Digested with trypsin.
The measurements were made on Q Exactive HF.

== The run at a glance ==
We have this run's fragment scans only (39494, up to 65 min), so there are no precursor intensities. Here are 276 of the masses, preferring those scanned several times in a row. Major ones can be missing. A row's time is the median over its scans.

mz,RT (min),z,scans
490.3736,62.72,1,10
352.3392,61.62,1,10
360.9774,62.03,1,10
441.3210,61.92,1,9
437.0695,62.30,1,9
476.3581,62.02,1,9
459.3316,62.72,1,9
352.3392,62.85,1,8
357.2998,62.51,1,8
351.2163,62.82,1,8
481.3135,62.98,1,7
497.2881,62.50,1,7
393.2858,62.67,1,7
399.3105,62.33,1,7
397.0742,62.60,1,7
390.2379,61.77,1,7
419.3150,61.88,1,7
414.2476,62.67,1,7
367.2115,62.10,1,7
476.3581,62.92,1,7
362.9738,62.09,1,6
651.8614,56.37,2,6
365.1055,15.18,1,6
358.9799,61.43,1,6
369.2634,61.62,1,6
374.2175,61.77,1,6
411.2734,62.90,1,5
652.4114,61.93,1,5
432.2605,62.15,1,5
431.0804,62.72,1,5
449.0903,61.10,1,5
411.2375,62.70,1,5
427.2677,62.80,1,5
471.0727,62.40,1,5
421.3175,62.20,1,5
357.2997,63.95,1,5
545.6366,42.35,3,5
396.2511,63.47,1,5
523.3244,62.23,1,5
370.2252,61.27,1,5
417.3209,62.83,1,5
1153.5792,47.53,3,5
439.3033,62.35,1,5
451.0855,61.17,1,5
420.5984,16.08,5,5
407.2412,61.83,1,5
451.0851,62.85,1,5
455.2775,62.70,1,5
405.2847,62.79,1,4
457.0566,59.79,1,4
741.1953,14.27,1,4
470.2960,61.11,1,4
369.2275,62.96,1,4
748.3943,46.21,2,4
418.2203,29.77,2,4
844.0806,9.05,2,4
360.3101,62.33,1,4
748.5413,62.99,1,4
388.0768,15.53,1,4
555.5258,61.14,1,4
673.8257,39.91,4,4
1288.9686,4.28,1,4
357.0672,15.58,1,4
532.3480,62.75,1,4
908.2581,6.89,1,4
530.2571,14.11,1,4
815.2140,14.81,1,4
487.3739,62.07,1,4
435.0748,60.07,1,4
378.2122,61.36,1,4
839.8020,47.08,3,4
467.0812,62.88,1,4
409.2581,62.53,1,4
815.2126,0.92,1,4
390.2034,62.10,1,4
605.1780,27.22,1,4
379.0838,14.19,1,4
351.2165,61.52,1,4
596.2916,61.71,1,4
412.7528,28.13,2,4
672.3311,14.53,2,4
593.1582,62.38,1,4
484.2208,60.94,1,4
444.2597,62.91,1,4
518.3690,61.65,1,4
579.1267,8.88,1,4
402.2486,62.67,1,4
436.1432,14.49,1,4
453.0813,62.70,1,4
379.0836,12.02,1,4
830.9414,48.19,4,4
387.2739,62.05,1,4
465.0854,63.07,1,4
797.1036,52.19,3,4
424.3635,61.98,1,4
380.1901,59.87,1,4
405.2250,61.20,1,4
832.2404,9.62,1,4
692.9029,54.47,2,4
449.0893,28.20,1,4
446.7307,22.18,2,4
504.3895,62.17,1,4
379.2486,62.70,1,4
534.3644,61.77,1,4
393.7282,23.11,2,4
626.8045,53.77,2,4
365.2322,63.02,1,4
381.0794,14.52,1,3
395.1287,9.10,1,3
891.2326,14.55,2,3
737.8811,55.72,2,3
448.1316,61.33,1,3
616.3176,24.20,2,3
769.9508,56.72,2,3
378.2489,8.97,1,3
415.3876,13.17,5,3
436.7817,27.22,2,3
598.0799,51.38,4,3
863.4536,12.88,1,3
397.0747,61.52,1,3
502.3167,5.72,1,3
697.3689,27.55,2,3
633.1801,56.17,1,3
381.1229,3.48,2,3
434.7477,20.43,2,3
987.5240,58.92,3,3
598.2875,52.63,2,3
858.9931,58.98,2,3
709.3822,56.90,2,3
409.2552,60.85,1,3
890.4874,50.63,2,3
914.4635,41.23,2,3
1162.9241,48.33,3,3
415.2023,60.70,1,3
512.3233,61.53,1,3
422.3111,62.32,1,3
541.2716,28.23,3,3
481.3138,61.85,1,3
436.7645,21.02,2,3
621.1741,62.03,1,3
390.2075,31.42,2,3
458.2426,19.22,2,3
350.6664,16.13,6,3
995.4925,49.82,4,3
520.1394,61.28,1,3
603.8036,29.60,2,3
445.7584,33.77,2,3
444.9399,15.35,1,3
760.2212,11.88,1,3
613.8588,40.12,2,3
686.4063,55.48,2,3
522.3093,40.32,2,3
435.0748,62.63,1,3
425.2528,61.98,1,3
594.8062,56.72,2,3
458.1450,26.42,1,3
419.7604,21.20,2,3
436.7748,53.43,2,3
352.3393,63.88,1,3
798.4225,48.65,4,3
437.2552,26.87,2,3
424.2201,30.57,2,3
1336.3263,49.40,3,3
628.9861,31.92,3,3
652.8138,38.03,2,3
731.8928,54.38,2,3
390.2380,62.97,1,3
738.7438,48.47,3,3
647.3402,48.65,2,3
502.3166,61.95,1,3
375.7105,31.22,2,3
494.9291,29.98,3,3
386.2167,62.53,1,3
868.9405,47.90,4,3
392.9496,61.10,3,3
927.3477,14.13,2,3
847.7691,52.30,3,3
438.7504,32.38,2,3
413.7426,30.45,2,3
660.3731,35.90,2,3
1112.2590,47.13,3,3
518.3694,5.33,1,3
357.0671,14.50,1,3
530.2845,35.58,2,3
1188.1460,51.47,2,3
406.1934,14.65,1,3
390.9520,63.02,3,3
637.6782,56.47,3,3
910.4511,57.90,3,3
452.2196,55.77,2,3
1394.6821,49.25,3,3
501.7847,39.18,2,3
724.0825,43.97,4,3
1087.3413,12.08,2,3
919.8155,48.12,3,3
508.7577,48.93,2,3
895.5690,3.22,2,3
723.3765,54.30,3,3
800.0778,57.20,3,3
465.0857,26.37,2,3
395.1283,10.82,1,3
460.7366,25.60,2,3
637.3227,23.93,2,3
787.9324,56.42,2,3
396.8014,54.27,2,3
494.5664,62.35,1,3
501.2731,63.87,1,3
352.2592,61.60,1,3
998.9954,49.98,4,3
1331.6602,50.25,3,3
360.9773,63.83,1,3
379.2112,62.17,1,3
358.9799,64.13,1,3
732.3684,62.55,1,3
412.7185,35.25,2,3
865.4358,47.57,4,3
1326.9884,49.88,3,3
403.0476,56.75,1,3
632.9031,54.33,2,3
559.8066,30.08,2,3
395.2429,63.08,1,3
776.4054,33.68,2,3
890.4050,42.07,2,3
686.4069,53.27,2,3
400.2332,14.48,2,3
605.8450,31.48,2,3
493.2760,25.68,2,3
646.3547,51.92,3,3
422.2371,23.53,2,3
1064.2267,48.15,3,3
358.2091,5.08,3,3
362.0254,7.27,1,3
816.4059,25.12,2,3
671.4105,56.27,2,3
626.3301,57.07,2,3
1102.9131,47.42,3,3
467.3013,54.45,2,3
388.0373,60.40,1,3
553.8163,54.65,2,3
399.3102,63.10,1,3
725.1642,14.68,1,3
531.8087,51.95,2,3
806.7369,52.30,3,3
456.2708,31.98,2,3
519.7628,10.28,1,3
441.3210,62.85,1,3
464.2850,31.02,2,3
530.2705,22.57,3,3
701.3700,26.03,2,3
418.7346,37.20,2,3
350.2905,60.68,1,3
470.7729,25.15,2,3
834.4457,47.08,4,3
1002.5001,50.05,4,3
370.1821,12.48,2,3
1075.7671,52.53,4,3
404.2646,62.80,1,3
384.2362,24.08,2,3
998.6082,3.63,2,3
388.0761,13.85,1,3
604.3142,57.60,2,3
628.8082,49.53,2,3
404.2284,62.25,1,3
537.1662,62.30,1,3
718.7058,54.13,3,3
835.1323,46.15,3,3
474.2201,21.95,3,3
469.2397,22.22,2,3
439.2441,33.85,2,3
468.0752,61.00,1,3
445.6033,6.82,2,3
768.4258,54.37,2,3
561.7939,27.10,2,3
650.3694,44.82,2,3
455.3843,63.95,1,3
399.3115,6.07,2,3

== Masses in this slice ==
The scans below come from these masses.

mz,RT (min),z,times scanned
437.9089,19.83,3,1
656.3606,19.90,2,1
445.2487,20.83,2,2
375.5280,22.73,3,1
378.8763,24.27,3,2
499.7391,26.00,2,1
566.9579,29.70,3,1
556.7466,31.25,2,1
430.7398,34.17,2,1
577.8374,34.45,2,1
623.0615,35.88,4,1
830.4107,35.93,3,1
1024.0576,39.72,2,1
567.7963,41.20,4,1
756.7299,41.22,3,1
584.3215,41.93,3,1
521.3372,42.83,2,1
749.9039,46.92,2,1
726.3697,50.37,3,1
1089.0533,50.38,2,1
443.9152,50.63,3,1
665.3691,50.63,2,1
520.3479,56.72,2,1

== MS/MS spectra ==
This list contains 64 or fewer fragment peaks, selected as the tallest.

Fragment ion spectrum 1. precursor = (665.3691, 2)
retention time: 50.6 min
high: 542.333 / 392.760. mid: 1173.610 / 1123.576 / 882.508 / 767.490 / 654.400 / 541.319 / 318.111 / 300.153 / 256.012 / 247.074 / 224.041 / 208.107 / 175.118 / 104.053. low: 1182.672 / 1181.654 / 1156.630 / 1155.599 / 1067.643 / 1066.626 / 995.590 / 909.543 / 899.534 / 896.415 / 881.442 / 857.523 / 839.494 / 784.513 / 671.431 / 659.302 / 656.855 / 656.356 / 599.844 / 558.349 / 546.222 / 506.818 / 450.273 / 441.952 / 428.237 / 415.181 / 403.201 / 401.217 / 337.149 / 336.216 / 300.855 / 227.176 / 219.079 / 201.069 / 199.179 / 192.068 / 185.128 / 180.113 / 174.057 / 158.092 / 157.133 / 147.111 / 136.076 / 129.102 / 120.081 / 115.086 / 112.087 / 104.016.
Assignments: 175.12 (y1 +R), 558.35 (y4 +LNR), 671.43 (y5 +L), 336.22 (y5²⁺), 784.51 (y6 +L), 392.76 (y6²⁺), 899.53 (y7 +D), 450.27 (y7²⁺), 506.82 (y8²⁺ +L), 542.33 (y9²⁺ +A), 599.84 (y10²⁺ +D), 247.07 (b2 +MD), 318.11 (b3 +A), 546.22 (b5 +LD), 659.30 (b6 +L), 1155.60 (b10), 158.09 (y1-NH3), 428.24 (y3-NH3), 541.32 (y4-NH3), 654.40 (y5-NH3), 767.49 (y6-NH3), 882.51 (y7-NH3), 995.59 (y8-NH3), 1066.63 (y9-NH3), 1181.65 (y10-NH3), 219.08 (a2), 656.36 (parent-H2O²⁺), 656.86 (parent-NH3²⁺), 157.13 (int(AL-CO)), 185.13 (int(AL)), 199.18 (int(LL-CO)), 227.18 (int(LL)), 300.15 (int(DAL)), 415.18 (int(DALD)), 104.05 (imm. M), 112.09 (imm. R-NH3)
Proposed sequence: MDALDLLLNRR
Confidence: 0.99

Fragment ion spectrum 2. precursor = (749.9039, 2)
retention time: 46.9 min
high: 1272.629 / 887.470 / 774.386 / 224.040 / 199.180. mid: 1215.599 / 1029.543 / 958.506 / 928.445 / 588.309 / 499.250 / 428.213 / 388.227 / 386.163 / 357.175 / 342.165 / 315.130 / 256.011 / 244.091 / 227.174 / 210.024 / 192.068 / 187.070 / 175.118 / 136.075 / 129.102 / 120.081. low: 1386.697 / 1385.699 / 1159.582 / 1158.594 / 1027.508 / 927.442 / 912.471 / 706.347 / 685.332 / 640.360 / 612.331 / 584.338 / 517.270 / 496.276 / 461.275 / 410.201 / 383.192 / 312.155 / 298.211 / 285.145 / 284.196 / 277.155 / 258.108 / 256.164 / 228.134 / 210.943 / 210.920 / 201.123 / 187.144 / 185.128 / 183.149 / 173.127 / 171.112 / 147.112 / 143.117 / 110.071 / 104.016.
Assignments: 175.12 (y1 +R), 388.23 (y3 +NV), 517.27 (y4 +E), 588.31 (y5 +A), 774.39 (y6 +W), 887.47 (y7 +L), 958.51 (y8 +A), 1029.54 (y9 +A), 1158.59 (y10 +E), 1215.60 (y11 +G), 1272.63 (y12 +G), 1385.70 (y13 +L), 227.17 (b2 +IL), 284.20 (b3 +G), 612.33 (b7), 199.18 (a2), 584.34 (a7), 143.12 (int(LG-CO)), 171.11 (int(LG)), 185.13 (int(AL)), 187.07 (int(GE)), 228.13 (int(LGG)), 244.09 (int(EN)), 256.16 (int(AAL)), 258.11 (int(GEA)), 315.13 (int(AEN)), 357.18 (int(LGGE)), 1386.70 (y13+i)
Proposed sequence: ILGGEAALWAENVR
Confidence: 0.99

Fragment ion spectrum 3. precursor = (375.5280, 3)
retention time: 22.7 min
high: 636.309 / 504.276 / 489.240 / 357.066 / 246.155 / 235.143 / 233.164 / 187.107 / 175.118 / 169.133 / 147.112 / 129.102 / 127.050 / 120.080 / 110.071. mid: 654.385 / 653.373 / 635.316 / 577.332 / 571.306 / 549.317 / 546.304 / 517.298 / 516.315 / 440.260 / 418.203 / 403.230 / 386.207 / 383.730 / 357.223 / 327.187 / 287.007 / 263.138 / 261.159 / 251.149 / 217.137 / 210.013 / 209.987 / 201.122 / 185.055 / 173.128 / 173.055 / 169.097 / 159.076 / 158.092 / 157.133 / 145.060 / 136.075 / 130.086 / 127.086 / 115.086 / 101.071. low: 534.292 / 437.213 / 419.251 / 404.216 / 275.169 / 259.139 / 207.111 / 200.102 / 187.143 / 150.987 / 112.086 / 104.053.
Assignments: 147.11 (y1 +K), 275.17 (y3 +GA), 403.23 (y4 +Q), 516.32 (y5 +L), 653.37 (y6 +H), 327.19 (y6²⁺), 383.73 (y7²⁺ +L), 419.25 (y8²⁺ +A), 173.06 (b2 +GD), 129.10 (y1-H2O), 130.09 (y1-NH3), 201.12 (y2-NH3), 386.21 (y4-NH3), 145.06 (a2), 101.07 (imm. Q), 110.07 (imm. H)
Proposed sequence: GDDALHLQGAK
Confidence: 0.99

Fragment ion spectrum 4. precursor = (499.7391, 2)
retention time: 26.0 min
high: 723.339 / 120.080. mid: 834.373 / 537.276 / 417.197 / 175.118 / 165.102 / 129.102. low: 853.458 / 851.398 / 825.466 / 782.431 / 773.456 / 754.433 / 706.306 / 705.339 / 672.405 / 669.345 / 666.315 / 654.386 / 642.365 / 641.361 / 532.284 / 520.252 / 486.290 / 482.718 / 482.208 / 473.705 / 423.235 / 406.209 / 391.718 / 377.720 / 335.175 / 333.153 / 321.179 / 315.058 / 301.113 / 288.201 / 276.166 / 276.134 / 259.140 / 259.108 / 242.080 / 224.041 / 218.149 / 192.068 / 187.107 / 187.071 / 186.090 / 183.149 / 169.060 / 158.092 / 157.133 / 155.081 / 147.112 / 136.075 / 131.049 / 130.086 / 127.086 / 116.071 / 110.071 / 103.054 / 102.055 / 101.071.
Assignments: 175.12 (y1 +R), 276.17 (y2 +T), 423.24 (y3 +F), 537.28 (y4 +N), 666.32 (y5 +E), 723.34 (y6 +G), 851.40 (y7 +Q), 276.13 (b2 +FQ), 333.15 (b3 +G), 158.09 (y1-NH3), 259.14 (y2-NH3), 406.21 (y3-NH3), 520.25 (y4-NH3), 834.37 (y7-NH3), 417.20 (y7-H2O²⁺), 259.11 (b2-NH3), 169.06 (int(GE-H2O)), 187.07 (int(GE)), 301.11 (int(GEN)), 101.07 (imm. Q), 102.06 (imm. E), 120.08 (imm. F)
Proposed sequence: FQGENFTR
Confidence: 0.99

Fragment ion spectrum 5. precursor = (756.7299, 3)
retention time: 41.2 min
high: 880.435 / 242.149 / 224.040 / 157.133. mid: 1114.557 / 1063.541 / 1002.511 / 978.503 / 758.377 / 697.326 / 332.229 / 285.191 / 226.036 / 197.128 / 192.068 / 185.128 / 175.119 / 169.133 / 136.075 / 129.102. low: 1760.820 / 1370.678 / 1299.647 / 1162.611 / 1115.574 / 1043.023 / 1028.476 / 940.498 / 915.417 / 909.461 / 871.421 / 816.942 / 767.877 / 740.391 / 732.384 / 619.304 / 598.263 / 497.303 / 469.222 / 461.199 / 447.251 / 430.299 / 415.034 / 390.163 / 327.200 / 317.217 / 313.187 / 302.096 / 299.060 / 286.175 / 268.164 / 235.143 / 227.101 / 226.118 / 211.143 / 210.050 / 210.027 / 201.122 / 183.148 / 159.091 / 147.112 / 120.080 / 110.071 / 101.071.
Assignments: 147.11 (y1 +K), 332.23 (y3 +GK), 447.25 (y4 +D), 619.30 (y6 +GD), 732.38 (y7 +L), 1063.54 (y10 +SMI), 1162.61 (y11 +V), 880.44 (y16²⁺), 978.50 (y18²⁺ +PV), 185.13 (b2 +AL), 242.15 (b3 +G), 313.19 (b4 +A), 129.10 (y1-H2O), 758.38 (y14-H2O²⁺), 871.42 (y16-H2O²⁺), 157.13 (a2), 285.19 (a4), 226.12 (int(GAP)), 268.16 (int(APV)), 390.16 (int(PEY)), 461.20 (int(PEYA)), 598.26 (int(PEYAH)), 697.33 (int(PEYAHV)), 110.07 (imm. H), 136.08 (imm. Y)
Proposed sequence: ALGAPVPEYAHVSMILGDDGKK
Confidence: 0.99

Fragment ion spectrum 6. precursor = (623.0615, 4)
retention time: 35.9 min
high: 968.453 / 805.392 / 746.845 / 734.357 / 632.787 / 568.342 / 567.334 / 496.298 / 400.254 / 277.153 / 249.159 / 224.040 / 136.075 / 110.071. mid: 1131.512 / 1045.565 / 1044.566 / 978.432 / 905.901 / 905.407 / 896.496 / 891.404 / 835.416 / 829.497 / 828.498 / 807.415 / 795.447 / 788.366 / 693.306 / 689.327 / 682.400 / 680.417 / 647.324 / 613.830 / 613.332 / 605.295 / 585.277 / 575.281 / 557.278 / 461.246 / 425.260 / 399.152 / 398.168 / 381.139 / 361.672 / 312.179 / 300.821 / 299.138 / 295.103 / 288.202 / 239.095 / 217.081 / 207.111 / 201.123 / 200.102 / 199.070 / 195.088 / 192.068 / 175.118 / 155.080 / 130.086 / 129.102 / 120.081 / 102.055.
Assignments: 175.12 (y1 +R), 312.18 (y2 +H), 425.26 (y3 +I), 496.30 (y4 +A), 567.33 (y5 +A), 680.42 (y6 +L), 795.45 (y7 +D), 896.50 (y8 +T), 613.33 (y11²⁺ +LDT), 195.09 (b2 +HG), 585.28 (b6), 361.67 (b7²⁺ +H), 835.42 (b8 +L), 575.28 (b11²⁺ +GQE), 632.79 (b12²⁺ +D), 689.33 (b13²⁺ +L), 746.85 (b14²⁺ +D), 905.41 (b17²⁺ +TTD), 788.37 (b15-H2O²⁺), 557.28 (a6), 102.06 (imm. E), 110.07 (imm. H), 136.08 (imm. Y), 905.90 (b17²⁺+i)
Proposed sequence: HGAYGVHLGQEDLDTTDLAAIHR
Confidence: 0.99
Looks chimeric with: QASEFLPAPGVK (2+), giving 200.10 (b2), 400.25 (y4), 568.34 (y6), 828.50 (y8), 1044.57 (y10)

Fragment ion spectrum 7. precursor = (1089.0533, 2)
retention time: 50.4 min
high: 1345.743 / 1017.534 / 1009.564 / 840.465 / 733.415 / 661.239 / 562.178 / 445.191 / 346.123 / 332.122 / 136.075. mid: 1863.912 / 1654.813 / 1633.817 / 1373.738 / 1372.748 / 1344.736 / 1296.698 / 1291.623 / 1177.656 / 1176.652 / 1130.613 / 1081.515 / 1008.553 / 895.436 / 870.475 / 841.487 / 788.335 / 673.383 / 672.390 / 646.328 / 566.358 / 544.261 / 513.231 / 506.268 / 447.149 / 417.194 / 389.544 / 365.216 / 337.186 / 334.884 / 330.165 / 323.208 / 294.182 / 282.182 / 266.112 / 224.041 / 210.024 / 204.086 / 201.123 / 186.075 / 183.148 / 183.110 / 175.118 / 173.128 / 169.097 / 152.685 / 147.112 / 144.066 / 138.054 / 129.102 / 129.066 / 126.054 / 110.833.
Assignments: 147.11 (y1 +K), 294.18 (y2 +F), 365.22 (y3 +A), 733.42 (y7), 870.48 (y8 +H), 1017.53 (y9 +F), 1130.61 (y10 +L), 1372.75 (y12 +LE), 1633.82 (y14 +SC[+71.0371]), 201.12 (b2 +VT), 330.17 (b3 +E), 445.19 (b4 +D), 544.26 (b5 +V), 129.10 (y1-H2O), 183.11 (b2-H2O), 173.13 (a2), 417.19 (a4), 346.12 (int(TED))
Proposed sequence: VTEDVSC[+71.0371]LELFHGPTLAFK
Confidence: 0.90

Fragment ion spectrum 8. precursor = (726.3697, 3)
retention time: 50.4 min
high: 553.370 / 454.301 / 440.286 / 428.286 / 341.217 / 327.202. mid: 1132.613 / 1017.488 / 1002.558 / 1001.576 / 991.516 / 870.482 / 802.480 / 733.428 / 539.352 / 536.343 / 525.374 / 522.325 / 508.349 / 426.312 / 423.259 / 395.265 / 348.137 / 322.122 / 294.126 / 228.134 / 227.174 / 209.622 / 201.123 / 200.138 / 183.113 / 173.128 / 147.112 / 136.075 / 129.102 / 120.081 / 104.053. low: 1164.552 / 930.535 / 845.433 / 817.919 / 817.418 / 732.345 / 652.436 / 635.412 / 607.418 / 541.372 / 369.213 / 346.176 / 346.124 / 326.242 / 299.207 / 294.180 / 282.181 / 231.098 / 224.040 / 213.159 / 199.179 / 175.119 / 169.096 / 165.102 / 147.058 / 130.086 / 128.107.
Same neutral mass as scan 7, at another charge and at about the same time. Shared peaks include that scan's b2, y1, y2, y7 and y8.
Assignments: 147.11 (y1 +K), 294.18 (y2 +F), 183.11 (y3²⁺ +A), 733.43 (y7), 870.48 (y8 +H), 817.42 (y14²⁺), 201.12 (b2 +VT), 129.10 (y1-H2O), 130.09 (y1-NH3), 173.13 (a2), 120.08 (imm. F), 817.92 (y14²⁺+i)
Proposed sequence: VTEDVSC[+71.0371]LELFHGPTLAFK
Confidence: 0.90

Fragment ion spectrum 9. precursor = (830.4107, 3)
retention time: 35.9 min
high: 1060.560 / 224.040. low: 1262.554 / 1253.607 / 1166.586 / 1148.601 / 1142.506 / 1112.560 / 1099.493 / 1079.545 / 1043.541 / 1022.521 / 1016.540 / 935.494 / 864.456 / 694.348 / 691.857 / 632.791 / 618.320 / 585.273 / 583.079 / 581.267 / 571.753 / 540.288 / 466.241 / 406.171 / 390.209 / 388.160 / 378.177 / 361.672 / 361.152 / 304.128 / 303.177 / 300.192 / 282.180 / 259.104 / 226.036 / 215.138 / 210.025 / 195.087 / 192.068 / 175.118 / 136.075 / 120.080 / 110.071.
Same neutral mass as scan 6, at another charge and at about the same time. The peaks in common include that scan's b2, b6, b7²⁺, b12²⁺ and y1.
Assignments: 175.12 (y1 +R), 1112.56 (y10), 195.09 (b2 +HG), 585.27 (b6), 361.67 (b7²⁺ +H), 632.79 (b12²⁺), 1022.52 (y19-NH3²⁺), 110.07 (imm. H), 136.08 (imm. Y)
Proposed sequence: HGAYGVHLGQEDLDTTDLAAIHR
Confidence: 0.90

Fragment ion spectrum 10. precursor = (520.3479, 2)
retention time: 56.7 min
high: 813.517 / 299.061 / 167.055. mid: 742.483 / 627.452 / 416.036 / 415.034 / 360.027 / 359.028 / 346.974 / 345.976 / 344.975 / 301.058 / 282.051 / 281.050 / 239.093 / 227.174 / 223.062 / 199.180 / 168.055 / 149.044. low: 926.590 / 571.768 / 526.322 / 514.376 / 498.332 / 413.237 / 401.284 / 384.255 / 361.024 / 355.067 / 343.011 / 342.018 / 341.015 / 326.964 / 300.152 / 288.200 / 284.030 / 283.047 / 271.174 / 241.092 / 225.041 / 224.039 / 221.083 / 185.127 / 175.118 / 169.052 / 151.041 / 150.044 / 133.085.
Assignments: 175.12 (y1 +R), 288.20 (y2 +L), 401.28 (y3 +L), 514.38 (y4 +L), 627.45 (y5 +L), 742.48 (y6 +D), 813.52 (y7 +A), 926.59 (y8 +I), 227.17 (b2 +LI), 413.24 (b4 +AD), 526.32 (b5 +L), 271.17 (y2-NH3), 384.26 (y3-NH3), 199.18 (a2), 300.15 (int(IAD))
Proposed sequence: LIADLLLLR
Confidence: 0.99

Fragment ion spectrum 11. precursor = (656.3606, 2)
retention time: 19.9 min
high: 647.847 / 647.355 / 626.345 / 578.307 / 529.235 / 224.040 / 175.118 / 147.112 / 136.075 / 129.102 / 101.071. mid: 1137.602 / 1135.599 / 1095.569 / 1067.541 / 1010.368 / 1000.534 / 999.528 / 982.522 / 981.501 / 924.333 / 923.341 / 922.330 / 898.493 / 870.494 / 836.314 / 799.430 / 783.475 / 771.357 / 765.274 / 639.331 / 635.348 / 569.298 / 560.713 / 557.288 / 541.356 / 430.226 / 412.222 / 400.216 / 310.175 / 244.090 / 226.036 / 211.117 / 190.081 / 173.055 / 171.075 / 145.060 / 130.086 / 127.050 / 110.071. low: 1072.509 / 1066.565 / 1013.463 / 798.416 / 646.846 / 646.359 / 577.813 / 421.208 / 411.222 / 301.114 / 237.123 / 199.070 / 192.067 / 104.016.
Assignments: 175.12 (y1 +R), 541.36 (y4 +PLR), 783.48 (y6 +IE), 898.49 (y7 +D), 529.24 (b5), 771.36 (b7 +IE), 981.50 (b9 +PL), 1137.60 (b10 +R), 569.30 (b10²⁺), 1066.57 (y9-H2O), 1067.54 (y9-NH3), 211.12 (b2-NH3), 647.36 (parent-H2O²⁺), 647.85 (parent-NH3²⁺)
Proposed sequence: ARGEDIEPLRR
Confidence: 0.95

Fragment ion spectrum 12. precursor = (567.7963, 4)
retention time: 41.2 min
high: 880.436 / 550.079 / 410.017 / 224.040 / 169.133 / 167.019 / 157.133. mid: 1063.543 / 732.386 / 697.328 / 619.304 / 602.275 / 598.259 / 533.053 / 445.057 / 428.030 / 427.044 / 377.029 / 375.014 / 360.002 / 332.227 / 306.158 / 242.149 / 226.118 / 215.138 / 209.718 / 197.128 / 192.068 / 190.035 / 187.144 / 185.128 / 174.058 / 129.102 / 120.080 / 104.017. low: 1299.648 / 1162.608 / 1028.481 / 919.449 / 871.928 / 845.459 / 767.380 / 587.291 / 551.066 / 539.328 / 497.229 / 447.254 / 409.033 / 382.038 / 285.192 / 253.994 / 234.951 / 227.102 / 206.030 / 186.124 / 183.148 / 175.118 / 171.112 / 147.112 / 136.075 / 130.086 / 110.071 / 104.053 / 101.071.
The same neutral mass as scan 5, at another charge and at about the same time. The peaks in common include scan 5's y1, y3, y4, y6, y7, y10, y11 and y16²⁺.
Assignments: 147.11 (y1 +K), 332.23 (y3 +GK), 447.25 (y4 +D), 619.30 (y6 +GD), 732.39 (y7 +L), 845.46 (y8 +I), 1063.54 (y10 +SM), 1162.61 (y11 +V), 767.38 (y14²⁺ +YAH), 880.44 (y16²⁺ +PE), 587.29 (y16³⁺), 185.13 (b2 +AL), 242.15 (b3 +G), 129.10 (y1-H2O), 130.09 (y1-NH3), 602.28 (y6-NH3), 871.93 (y16-NH3²⁺), 157.13 (a2), 226.12 (int(GAP)), 598.26 (int(PEYAH)), 697.33 (int(PEYAHV)), 104.05 (imm. M), 110.07 (imm. H), 136.08 (imm. Y)
Proposed sequence: ALGAPVPEYAHVSMILGDDGKK
Confidence: 0.99

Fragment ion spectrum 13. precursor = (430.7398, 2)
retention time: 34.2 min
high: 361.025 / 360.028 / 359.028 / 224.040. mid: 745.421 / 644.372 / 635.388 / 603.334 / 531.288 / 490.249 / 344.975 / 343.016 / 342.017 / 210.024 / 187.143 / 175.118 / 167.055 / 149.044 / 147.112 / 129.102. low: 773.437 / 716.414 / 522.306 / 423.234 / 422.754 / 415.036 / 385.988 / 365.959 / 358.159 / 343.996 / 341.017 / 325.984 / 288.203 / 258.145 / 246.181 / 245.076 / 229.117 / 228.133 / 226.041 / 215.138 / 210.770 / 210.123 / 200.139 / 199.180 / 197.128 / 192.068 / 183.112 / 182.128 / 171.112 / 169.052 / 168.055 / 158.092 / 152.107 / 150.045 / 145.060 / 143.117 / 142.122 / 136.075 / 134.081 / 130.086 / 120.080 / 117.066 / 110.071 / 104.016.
Assignments: 147.11 (y1 +K), 246.18 (y2 +V), 490.25 (y4 +DE), 603.33 (y5 +L), 716.41 (y6 +L), 773.44 (y7 +G), 145.06 (b2 +SG), 258.15 (b3 +L), 129.10 (y1-H2O), 130.09 (y1-NH3), 117.07 (a2)
Proposed sequence: SGLLDEVK
Confidence: 0.90

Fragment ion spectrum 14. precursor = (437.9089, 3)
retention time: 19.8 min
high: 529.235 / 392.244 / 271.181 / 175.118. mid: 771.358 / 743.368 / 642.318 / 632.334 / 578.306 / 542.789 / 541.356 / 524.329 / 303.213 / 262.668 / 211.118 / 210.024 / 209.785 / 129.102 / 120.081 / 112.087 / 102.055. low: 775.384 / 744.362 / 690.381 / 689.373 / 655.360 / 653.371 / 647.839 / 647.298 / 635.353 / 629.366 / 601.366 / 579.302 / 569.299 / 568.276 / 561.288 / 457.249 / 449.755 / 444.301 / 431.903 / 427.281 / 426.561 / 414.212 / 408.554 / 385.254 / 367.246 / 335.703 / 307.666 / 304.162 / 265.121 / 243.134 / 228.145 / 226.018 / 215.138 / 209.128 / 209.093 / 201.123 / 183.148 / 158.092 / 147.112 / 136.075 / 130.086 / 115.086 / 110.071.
The same neutral mass as scan 11, at another charge and at about the same time. Shared peaks include that scan's b5, b7, b10²⁺, y1 and y4.
Assignments: 175.12 (y1 +R), 444.30 (y3 +LR), 541.36 (y4 +P), 271.18 (y4²⁺), 335.70 (y5²⁺ +E), 392.24 (y6²⁺ +I), 449.76 (y7²⁺ +D), 542.79 (y9²⁺ +GE), 228.15 (b2 +AR), 414.21 (b4 +GE), 529.24 (b5 +D), 265.12 (b5²⁺), 642.32 (b6 +I), 771.36 (b7 +E), 569.30 (b10²⁺ +PLR), 158.09 (y1-NH3), 524.33 (y4-NH3), 262.67 (y4-NH3²⁺), 653.37 (y5-NH3), 211.12 (b2-NH3), 743.37 (a7), 431.90 (parent-H2O³⁺), 215.14 (int(IE-CO)), 243.13 (int(IE)), 367.25 (int(PLR)), 102.06 (imm. E), 112.09 (imm. R-NH3)
Proposed sequence: ARGEDIEPLRR
Confidence: 0.99

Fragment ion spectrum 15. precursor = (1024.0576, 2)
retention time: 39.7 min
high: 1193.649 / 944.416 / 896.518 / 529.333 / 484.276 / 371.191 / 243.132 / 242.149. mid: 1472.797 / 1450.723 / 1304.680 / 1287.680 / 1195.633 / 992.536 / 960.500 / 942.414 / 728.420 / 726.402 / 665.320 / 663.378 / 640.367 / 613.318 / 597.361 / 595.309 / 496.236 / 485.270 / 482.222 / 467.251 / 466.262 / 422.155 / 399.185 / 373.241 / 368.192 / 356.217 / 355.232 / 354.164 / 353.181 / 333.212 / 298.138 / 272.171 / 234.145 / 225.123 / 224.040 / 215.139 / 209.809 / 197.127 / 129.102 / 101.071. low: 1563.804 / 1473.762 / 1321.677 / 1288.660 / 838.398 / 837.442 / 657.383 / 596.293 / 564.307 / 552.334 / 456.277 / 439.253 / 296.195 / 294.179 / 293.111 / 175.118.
Assignments: 234.15 (y2 +SK), 333.21 (y3 +V), 529.33 (y5 +PV), 657.38 (y6 +Q), 728.42 (y7 +A), 896.52 (y9 +PA), 1193.65 (y12 +PAE), 243.13 (b2 +LE), 356.22 (b3 +L), 484.28 (b4 +Q), 597.36 (b5 +L), 726.40 (b6 +E), 129.10 (y1-H2O), 640.37 (y6-NH3), 1304.68 (y13-NH3), 225.12 (b2-H2O), 466.26 (b4-H2O), 467.25 (b4-NH3), 837.44 (b7-NH3), 215.14 (a2), 456.28 (a4), 197.13 (int(PV)), 242.15 (int(LQ)), 296.20 (int(PVV)), 298.14 (int(PAE)), 353.18 (int(ELQ-H2O)), 355.23 (int(LQL)), 368.19 (int(PAAQ)), 371.19 (int(ELQ)), 101.07 (imm. Q)
Proposed sequence: LELQLEQPAEPAAQPVVSK
Confidence: 0.99

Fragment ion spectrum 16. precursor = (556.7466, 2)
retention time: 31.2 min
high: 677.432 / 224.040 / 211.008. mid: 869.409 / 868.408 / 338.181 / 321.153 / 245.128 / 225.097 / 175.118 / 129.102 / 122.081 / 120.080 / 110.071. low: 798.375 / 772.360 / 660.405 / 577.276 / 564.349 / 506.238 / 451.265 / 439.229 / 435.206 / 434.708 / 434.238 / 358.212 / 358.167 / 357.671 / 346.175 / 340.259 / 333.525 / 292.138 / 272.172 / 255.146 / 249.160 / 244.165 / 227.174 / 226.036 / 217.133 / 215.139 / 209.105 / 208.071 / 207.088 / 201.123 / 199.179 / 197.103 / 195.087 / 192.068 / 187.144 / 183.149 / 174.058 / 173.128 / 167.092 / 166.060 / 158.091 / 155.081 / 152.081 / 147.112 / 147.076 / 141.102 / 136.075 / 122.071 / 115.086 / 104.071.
Assignments: none made
Proposed sequence: no peptide assigned
A peptide near this m/z would explain some peaks: SHLTPFLPGHAAMER (3+), giving 175.12 (y1), 225.10 (b2), 338.18 (b3), 439.23 (b4), 506.24 (y4), 577.28 (y5), 868.41 (y8)

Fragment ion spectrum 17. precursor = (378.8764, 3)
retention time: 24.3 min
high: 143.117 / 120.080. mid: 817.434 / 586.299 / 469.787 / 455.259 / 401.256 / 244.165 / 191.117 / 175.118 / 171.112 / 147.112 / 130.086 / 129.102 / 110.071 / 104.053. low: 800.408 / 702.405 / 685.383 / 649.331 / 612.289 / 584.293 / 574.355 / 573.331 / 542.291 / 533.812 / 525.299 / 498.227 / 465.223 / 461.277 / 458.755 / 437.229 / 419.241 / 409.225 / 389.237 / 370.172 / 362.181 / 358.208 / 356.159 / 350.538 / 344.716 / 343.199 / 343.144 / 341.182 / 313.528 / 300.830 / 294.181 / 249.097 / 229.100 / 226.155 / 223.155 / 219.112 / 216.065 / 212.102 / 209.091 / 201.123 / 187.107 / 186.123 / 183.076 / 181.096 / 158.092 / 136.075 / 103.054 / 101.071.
Assignments: 147.11 (y1 +K), 389.24 (y3 +LE), 574.36 (y5 +GK), 702.41 (y6 +Q), 817.43 (y7 +D), 409.23 (y7²⁺), 458.76 (y8²⁺ +V), 219.11 (b2 +FA), 129.10 (y1-H2O), 130.09 (y1-NH3), 685.38 (y6-NH3), 343.20 (y6-NH3²⁺), 800.41 (y7-NH3), 191.12 (a2), 101.07 (imm. Q), 120.08 (imm. F)
Proposed sequence: FAVDQGKLEK
Confidence: 0.99

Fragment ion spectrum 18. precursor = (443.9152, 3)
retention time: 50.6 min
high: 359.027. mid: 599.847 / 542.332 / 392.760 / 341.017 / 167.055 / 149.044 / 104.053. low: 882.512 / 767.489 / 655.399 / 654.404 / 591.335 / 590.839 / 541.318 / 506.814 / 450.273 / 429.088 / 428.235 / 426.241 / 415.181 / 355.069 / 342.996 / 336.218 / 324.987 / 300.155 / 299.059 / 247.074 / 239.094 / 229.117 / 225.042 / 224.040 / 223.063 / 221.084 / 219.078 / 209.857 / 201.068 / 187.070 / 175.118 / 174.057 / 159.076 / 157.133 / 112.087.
Same neutral mass as scan 1, at another charge and at about the same time. The peaks in common include that scan's b2, y1, y5²⁺, y6²⁺, y7²⁺, y8²⁺, y9²⁺ and y10²⁺.
Assignments: 175.12 (y1 +R), 336.22 (y5²⁺), 392.76 (y6²⁺ +L), 450.27 (y7²⁺ +D), 506.81 (y8²⁺ +L), 542.33 (y9²⁺ +A), 599.85 (y10²⁺ +D), 247.07 (b2 +MD), 428.24 (y3-NH3), 541.32 (y4-NH3), 654.40 (y5-NH3), 767.49 (y6-NH3), 882.51 (y7-NH3), 590.84 (y10-H2O²⁺), 591.34 (y10-NH3²⁺), 219.08 (a2), 300.16 (int(DAL)), 415.18 (int(DALD)), 104.05 (imm. M), 112.09 (imm. R-NH3)
Proposed sequence: MDALDLLLNRR
Confidence: 0.99

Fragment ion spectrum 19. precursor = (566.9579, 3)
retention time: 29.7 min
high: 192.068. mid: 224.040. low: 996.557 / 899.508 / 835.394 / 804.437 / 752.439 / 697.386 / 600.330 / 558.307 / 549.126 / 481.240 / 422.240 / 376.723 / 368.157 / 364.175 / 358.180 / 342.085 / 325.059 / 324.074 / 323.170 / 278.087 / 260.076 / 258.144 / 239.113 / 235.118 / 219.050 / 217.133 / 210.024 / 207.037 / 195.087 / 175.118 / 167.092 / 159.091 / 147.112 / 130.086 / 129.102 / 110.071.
Assignments: 147.11 (y1 +K), 600.33 (y5), 697.39 (y6 +P), 239.11 (b2 +TH), 368.16 (b3 +E), 481.24 (b4 +I), 358.18 (b6²⁺ +PH), 129.10 (y1-H2O), 130.09 (y1-NH3), 258.14 (y2-H2O), 110.07 (imm. H), 159.09 (imm. W)
Proposed sequence: THEIPHTWPPQVEK
Confidence: 0.99

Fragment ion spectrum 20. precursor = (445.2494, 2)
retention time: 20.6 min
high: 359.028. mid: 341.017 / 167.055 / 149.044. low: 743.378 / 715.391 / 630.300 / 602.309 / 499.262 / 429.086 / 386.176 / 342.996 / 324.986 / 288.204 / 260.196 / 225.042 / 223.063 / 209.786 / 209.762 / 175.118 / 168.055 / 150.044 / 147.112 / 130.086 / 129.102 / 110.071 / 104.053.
Assignments: 147.11 (y1 +K), 260.20 (y2 +L), 386.18 (b3 +NRD), 499.26 (b4 +I), 630.30 (b5 +M), 743.38 (b6 +L), 129.10 (y1-H2O), 130.09 (y1-NH3), 602.31 (a5), 715.39 (a6), 104.05 (imm. M)
Proposed sequence: NRDIMLK
Confidence: 0.90

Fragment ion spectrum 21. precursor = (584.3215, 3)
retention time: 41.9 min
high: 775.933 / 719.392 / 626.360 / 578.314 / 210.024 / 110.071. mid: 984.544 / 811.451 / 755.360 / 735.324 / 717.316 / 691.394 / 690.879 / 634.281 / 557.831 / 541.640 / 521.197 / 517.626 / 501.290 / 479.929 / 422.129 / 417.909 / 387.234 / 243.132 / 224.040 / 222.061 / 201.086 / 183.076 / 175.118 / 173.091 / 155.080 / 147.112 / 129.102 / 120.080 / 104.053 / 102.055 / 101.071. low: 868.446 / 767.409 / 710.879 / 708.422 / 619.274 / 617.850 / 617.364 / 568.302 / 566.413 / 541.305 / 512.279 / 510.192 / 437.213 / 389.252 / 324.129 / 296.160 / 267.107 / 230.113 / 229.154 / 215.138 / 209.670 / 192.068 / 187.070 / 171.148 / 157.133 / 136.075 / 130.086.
Assignments: 175.12 (y1 +R), 389.25 (y3 +TI), 617.36 (y5 +VE), 387.23 (y6²⁺ +R), 501.29 (y8²⁺ +LD), 557.83 (y9²⁺ +I), 626.36 (y10²⁺ +H), 690.88 (y11²⁺ +E), 719.39 (y12²⁺ +G), 479.93 (y12³⁺), 775.93 (y13²⁺ +L), 517.63 (y13³⁺), 811.45 (y14²⁺ +A), 541.31 (y14³⁺), 201.09 (b2 +EA), 984.54 (y8-NH3), 617.85 (y10-NH3²⁺), 710.88 (y12-NH3²⁺), 183.08 (b2-H2O), 296.16 (b3-H2O), 102.06 (a1), 173.09 (a2), 578.31 (parent-H2O³⁺), 187.07 (int(GE)), 215.14 (int(TI)), 267.11 (int(EH)), 324.13 (int(GEH)), 437.21 (int(LGEH)), 110.07 (imm. H), 541.64 (y14³⁺+i)
Proposed sequence: EALGEHILDRVETIR
Confidence: 0.99

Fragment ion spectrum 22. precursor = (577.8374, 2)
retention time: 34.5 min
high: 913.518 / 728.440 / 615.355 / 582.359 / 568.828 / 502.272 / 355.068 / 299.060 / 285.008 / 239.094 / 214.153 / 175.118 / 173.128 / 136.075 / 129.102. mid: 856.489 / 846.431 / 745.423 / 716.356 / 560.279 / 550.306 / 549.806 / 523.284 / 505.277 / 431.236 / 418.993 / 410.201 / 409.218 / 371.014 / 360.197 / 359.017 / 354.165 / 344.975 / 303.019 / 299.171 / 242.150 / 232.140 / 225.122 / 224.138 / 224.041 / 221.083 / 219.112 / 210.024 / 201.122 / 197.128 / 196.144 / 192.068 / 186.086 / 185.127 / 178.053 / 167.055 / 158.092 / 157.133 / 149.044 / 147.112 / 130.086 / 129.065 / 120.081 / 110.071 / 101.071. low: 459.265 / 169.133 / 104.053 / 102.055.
Assignments: 175.12 (y1 +R), 232.14 (y2 +G), 360.20 (y3 +Q), 431.24 (y4 +A), 502.27 (y5 +A), 615.36 (y6 +L), 728.44 (y7 +L), 856.49 (y8 +Q), 913.52 (y9 +G), 242.15 (b2 +QL), 299.17 (b3 +G), 158.09 (y1-NH3), 224.14 (b2-H2O), 225.12 (b2-NH3), 409.22 (b4-H2O), 410.20 (b4-NH3), 523.28 (b5-NH3), 101.07 (a1), 214.15 (a2), 568.83 (parent-H2O²⁺)
Proposed sequence: QLGQLLAAQGR
Confidence: 0.99

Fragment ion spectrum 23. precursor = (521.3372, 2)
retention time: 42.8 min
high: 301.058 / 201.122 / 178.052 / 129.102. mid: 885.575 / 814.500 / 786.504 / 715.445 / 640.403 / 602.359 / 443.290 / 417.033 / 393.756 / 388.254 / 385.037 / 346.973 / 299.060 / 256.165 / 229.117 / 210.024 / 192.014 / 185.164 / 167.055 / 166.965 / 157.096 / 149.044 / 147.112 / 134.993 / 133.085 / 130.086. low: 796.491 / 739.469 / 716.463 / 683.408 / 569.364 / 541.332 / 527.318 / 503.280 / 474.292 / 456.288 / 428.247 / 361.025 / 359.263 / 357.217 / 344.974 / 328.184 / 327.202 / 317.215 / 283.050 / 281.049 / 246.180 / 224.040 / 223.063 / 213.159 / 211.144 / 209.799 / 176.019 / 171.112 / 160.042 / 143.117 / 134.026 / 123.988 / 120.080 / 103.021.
Assignments: 147.11 (y1 +K), 246.18 (y2 +V), 359.26 (y3 +I), 474.29 (y4 +D), 786.50 (y7 +ALK), 393.76 (y7²⁺), 885.58 (y8 +V), 443.29 (y8²⁺), 157.10 (b2 +GV), 256.17 (b3 +V), 327.20 (b4 +A), 683.41 (b7 +LKD), 796.49 (b8 +I), 130.09 (y1-NH3), 129.10 (a2), 328.18 (int(DIV)), 428.25 (int(ALKD))
Proposed sequence: GVVALKDIVK
Confidence: 0.99

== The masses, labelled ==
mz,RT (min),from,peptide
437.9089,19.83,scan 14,ARGEDIEPLRR
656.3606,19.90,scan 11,ARGEDIEPLRR
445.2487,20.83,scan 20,NRDIMLK
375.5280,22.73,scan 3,GDDALHLQGAK
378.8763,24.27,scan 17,FAVDQGKLEK
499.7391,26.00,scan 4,FQGENFTR
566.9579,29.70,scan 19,THEIPHTWPPQVEK
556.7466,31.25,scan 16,no label
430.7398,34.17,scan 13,SGLLDEVK
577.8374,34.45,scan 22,QLGQLLAAQGR
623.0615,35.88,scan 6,HGAYGVHLGQEDLDTTDLAAIHR
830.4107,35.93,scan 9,HGAYGVHLGQEDLDTTDLAAIHR
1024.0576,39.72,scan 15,LELQLEQPAEPAAQPVVSK
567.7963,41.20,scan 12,ALGAPVPEYAHVSMILGDDGKK
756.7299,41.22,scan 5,ALGAPVPEYAHVSMILGDDGKK
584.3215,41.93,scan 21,EALGEHILDRVETIR
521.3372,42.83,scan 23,GVVALKDIVK
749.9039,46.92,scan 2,ILGGEAALWAENVR
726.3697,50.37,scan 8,VTEDVSC[+71.0371]LELFHGPTLAFK
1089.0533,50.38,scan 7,VTEDVSC[+71.0371]LELFHGPTLAFK
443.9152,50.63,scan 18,MDALDLLLNRR
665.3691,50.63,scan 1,MDALDLLLNRR
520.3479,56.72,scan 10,LIADLLLLR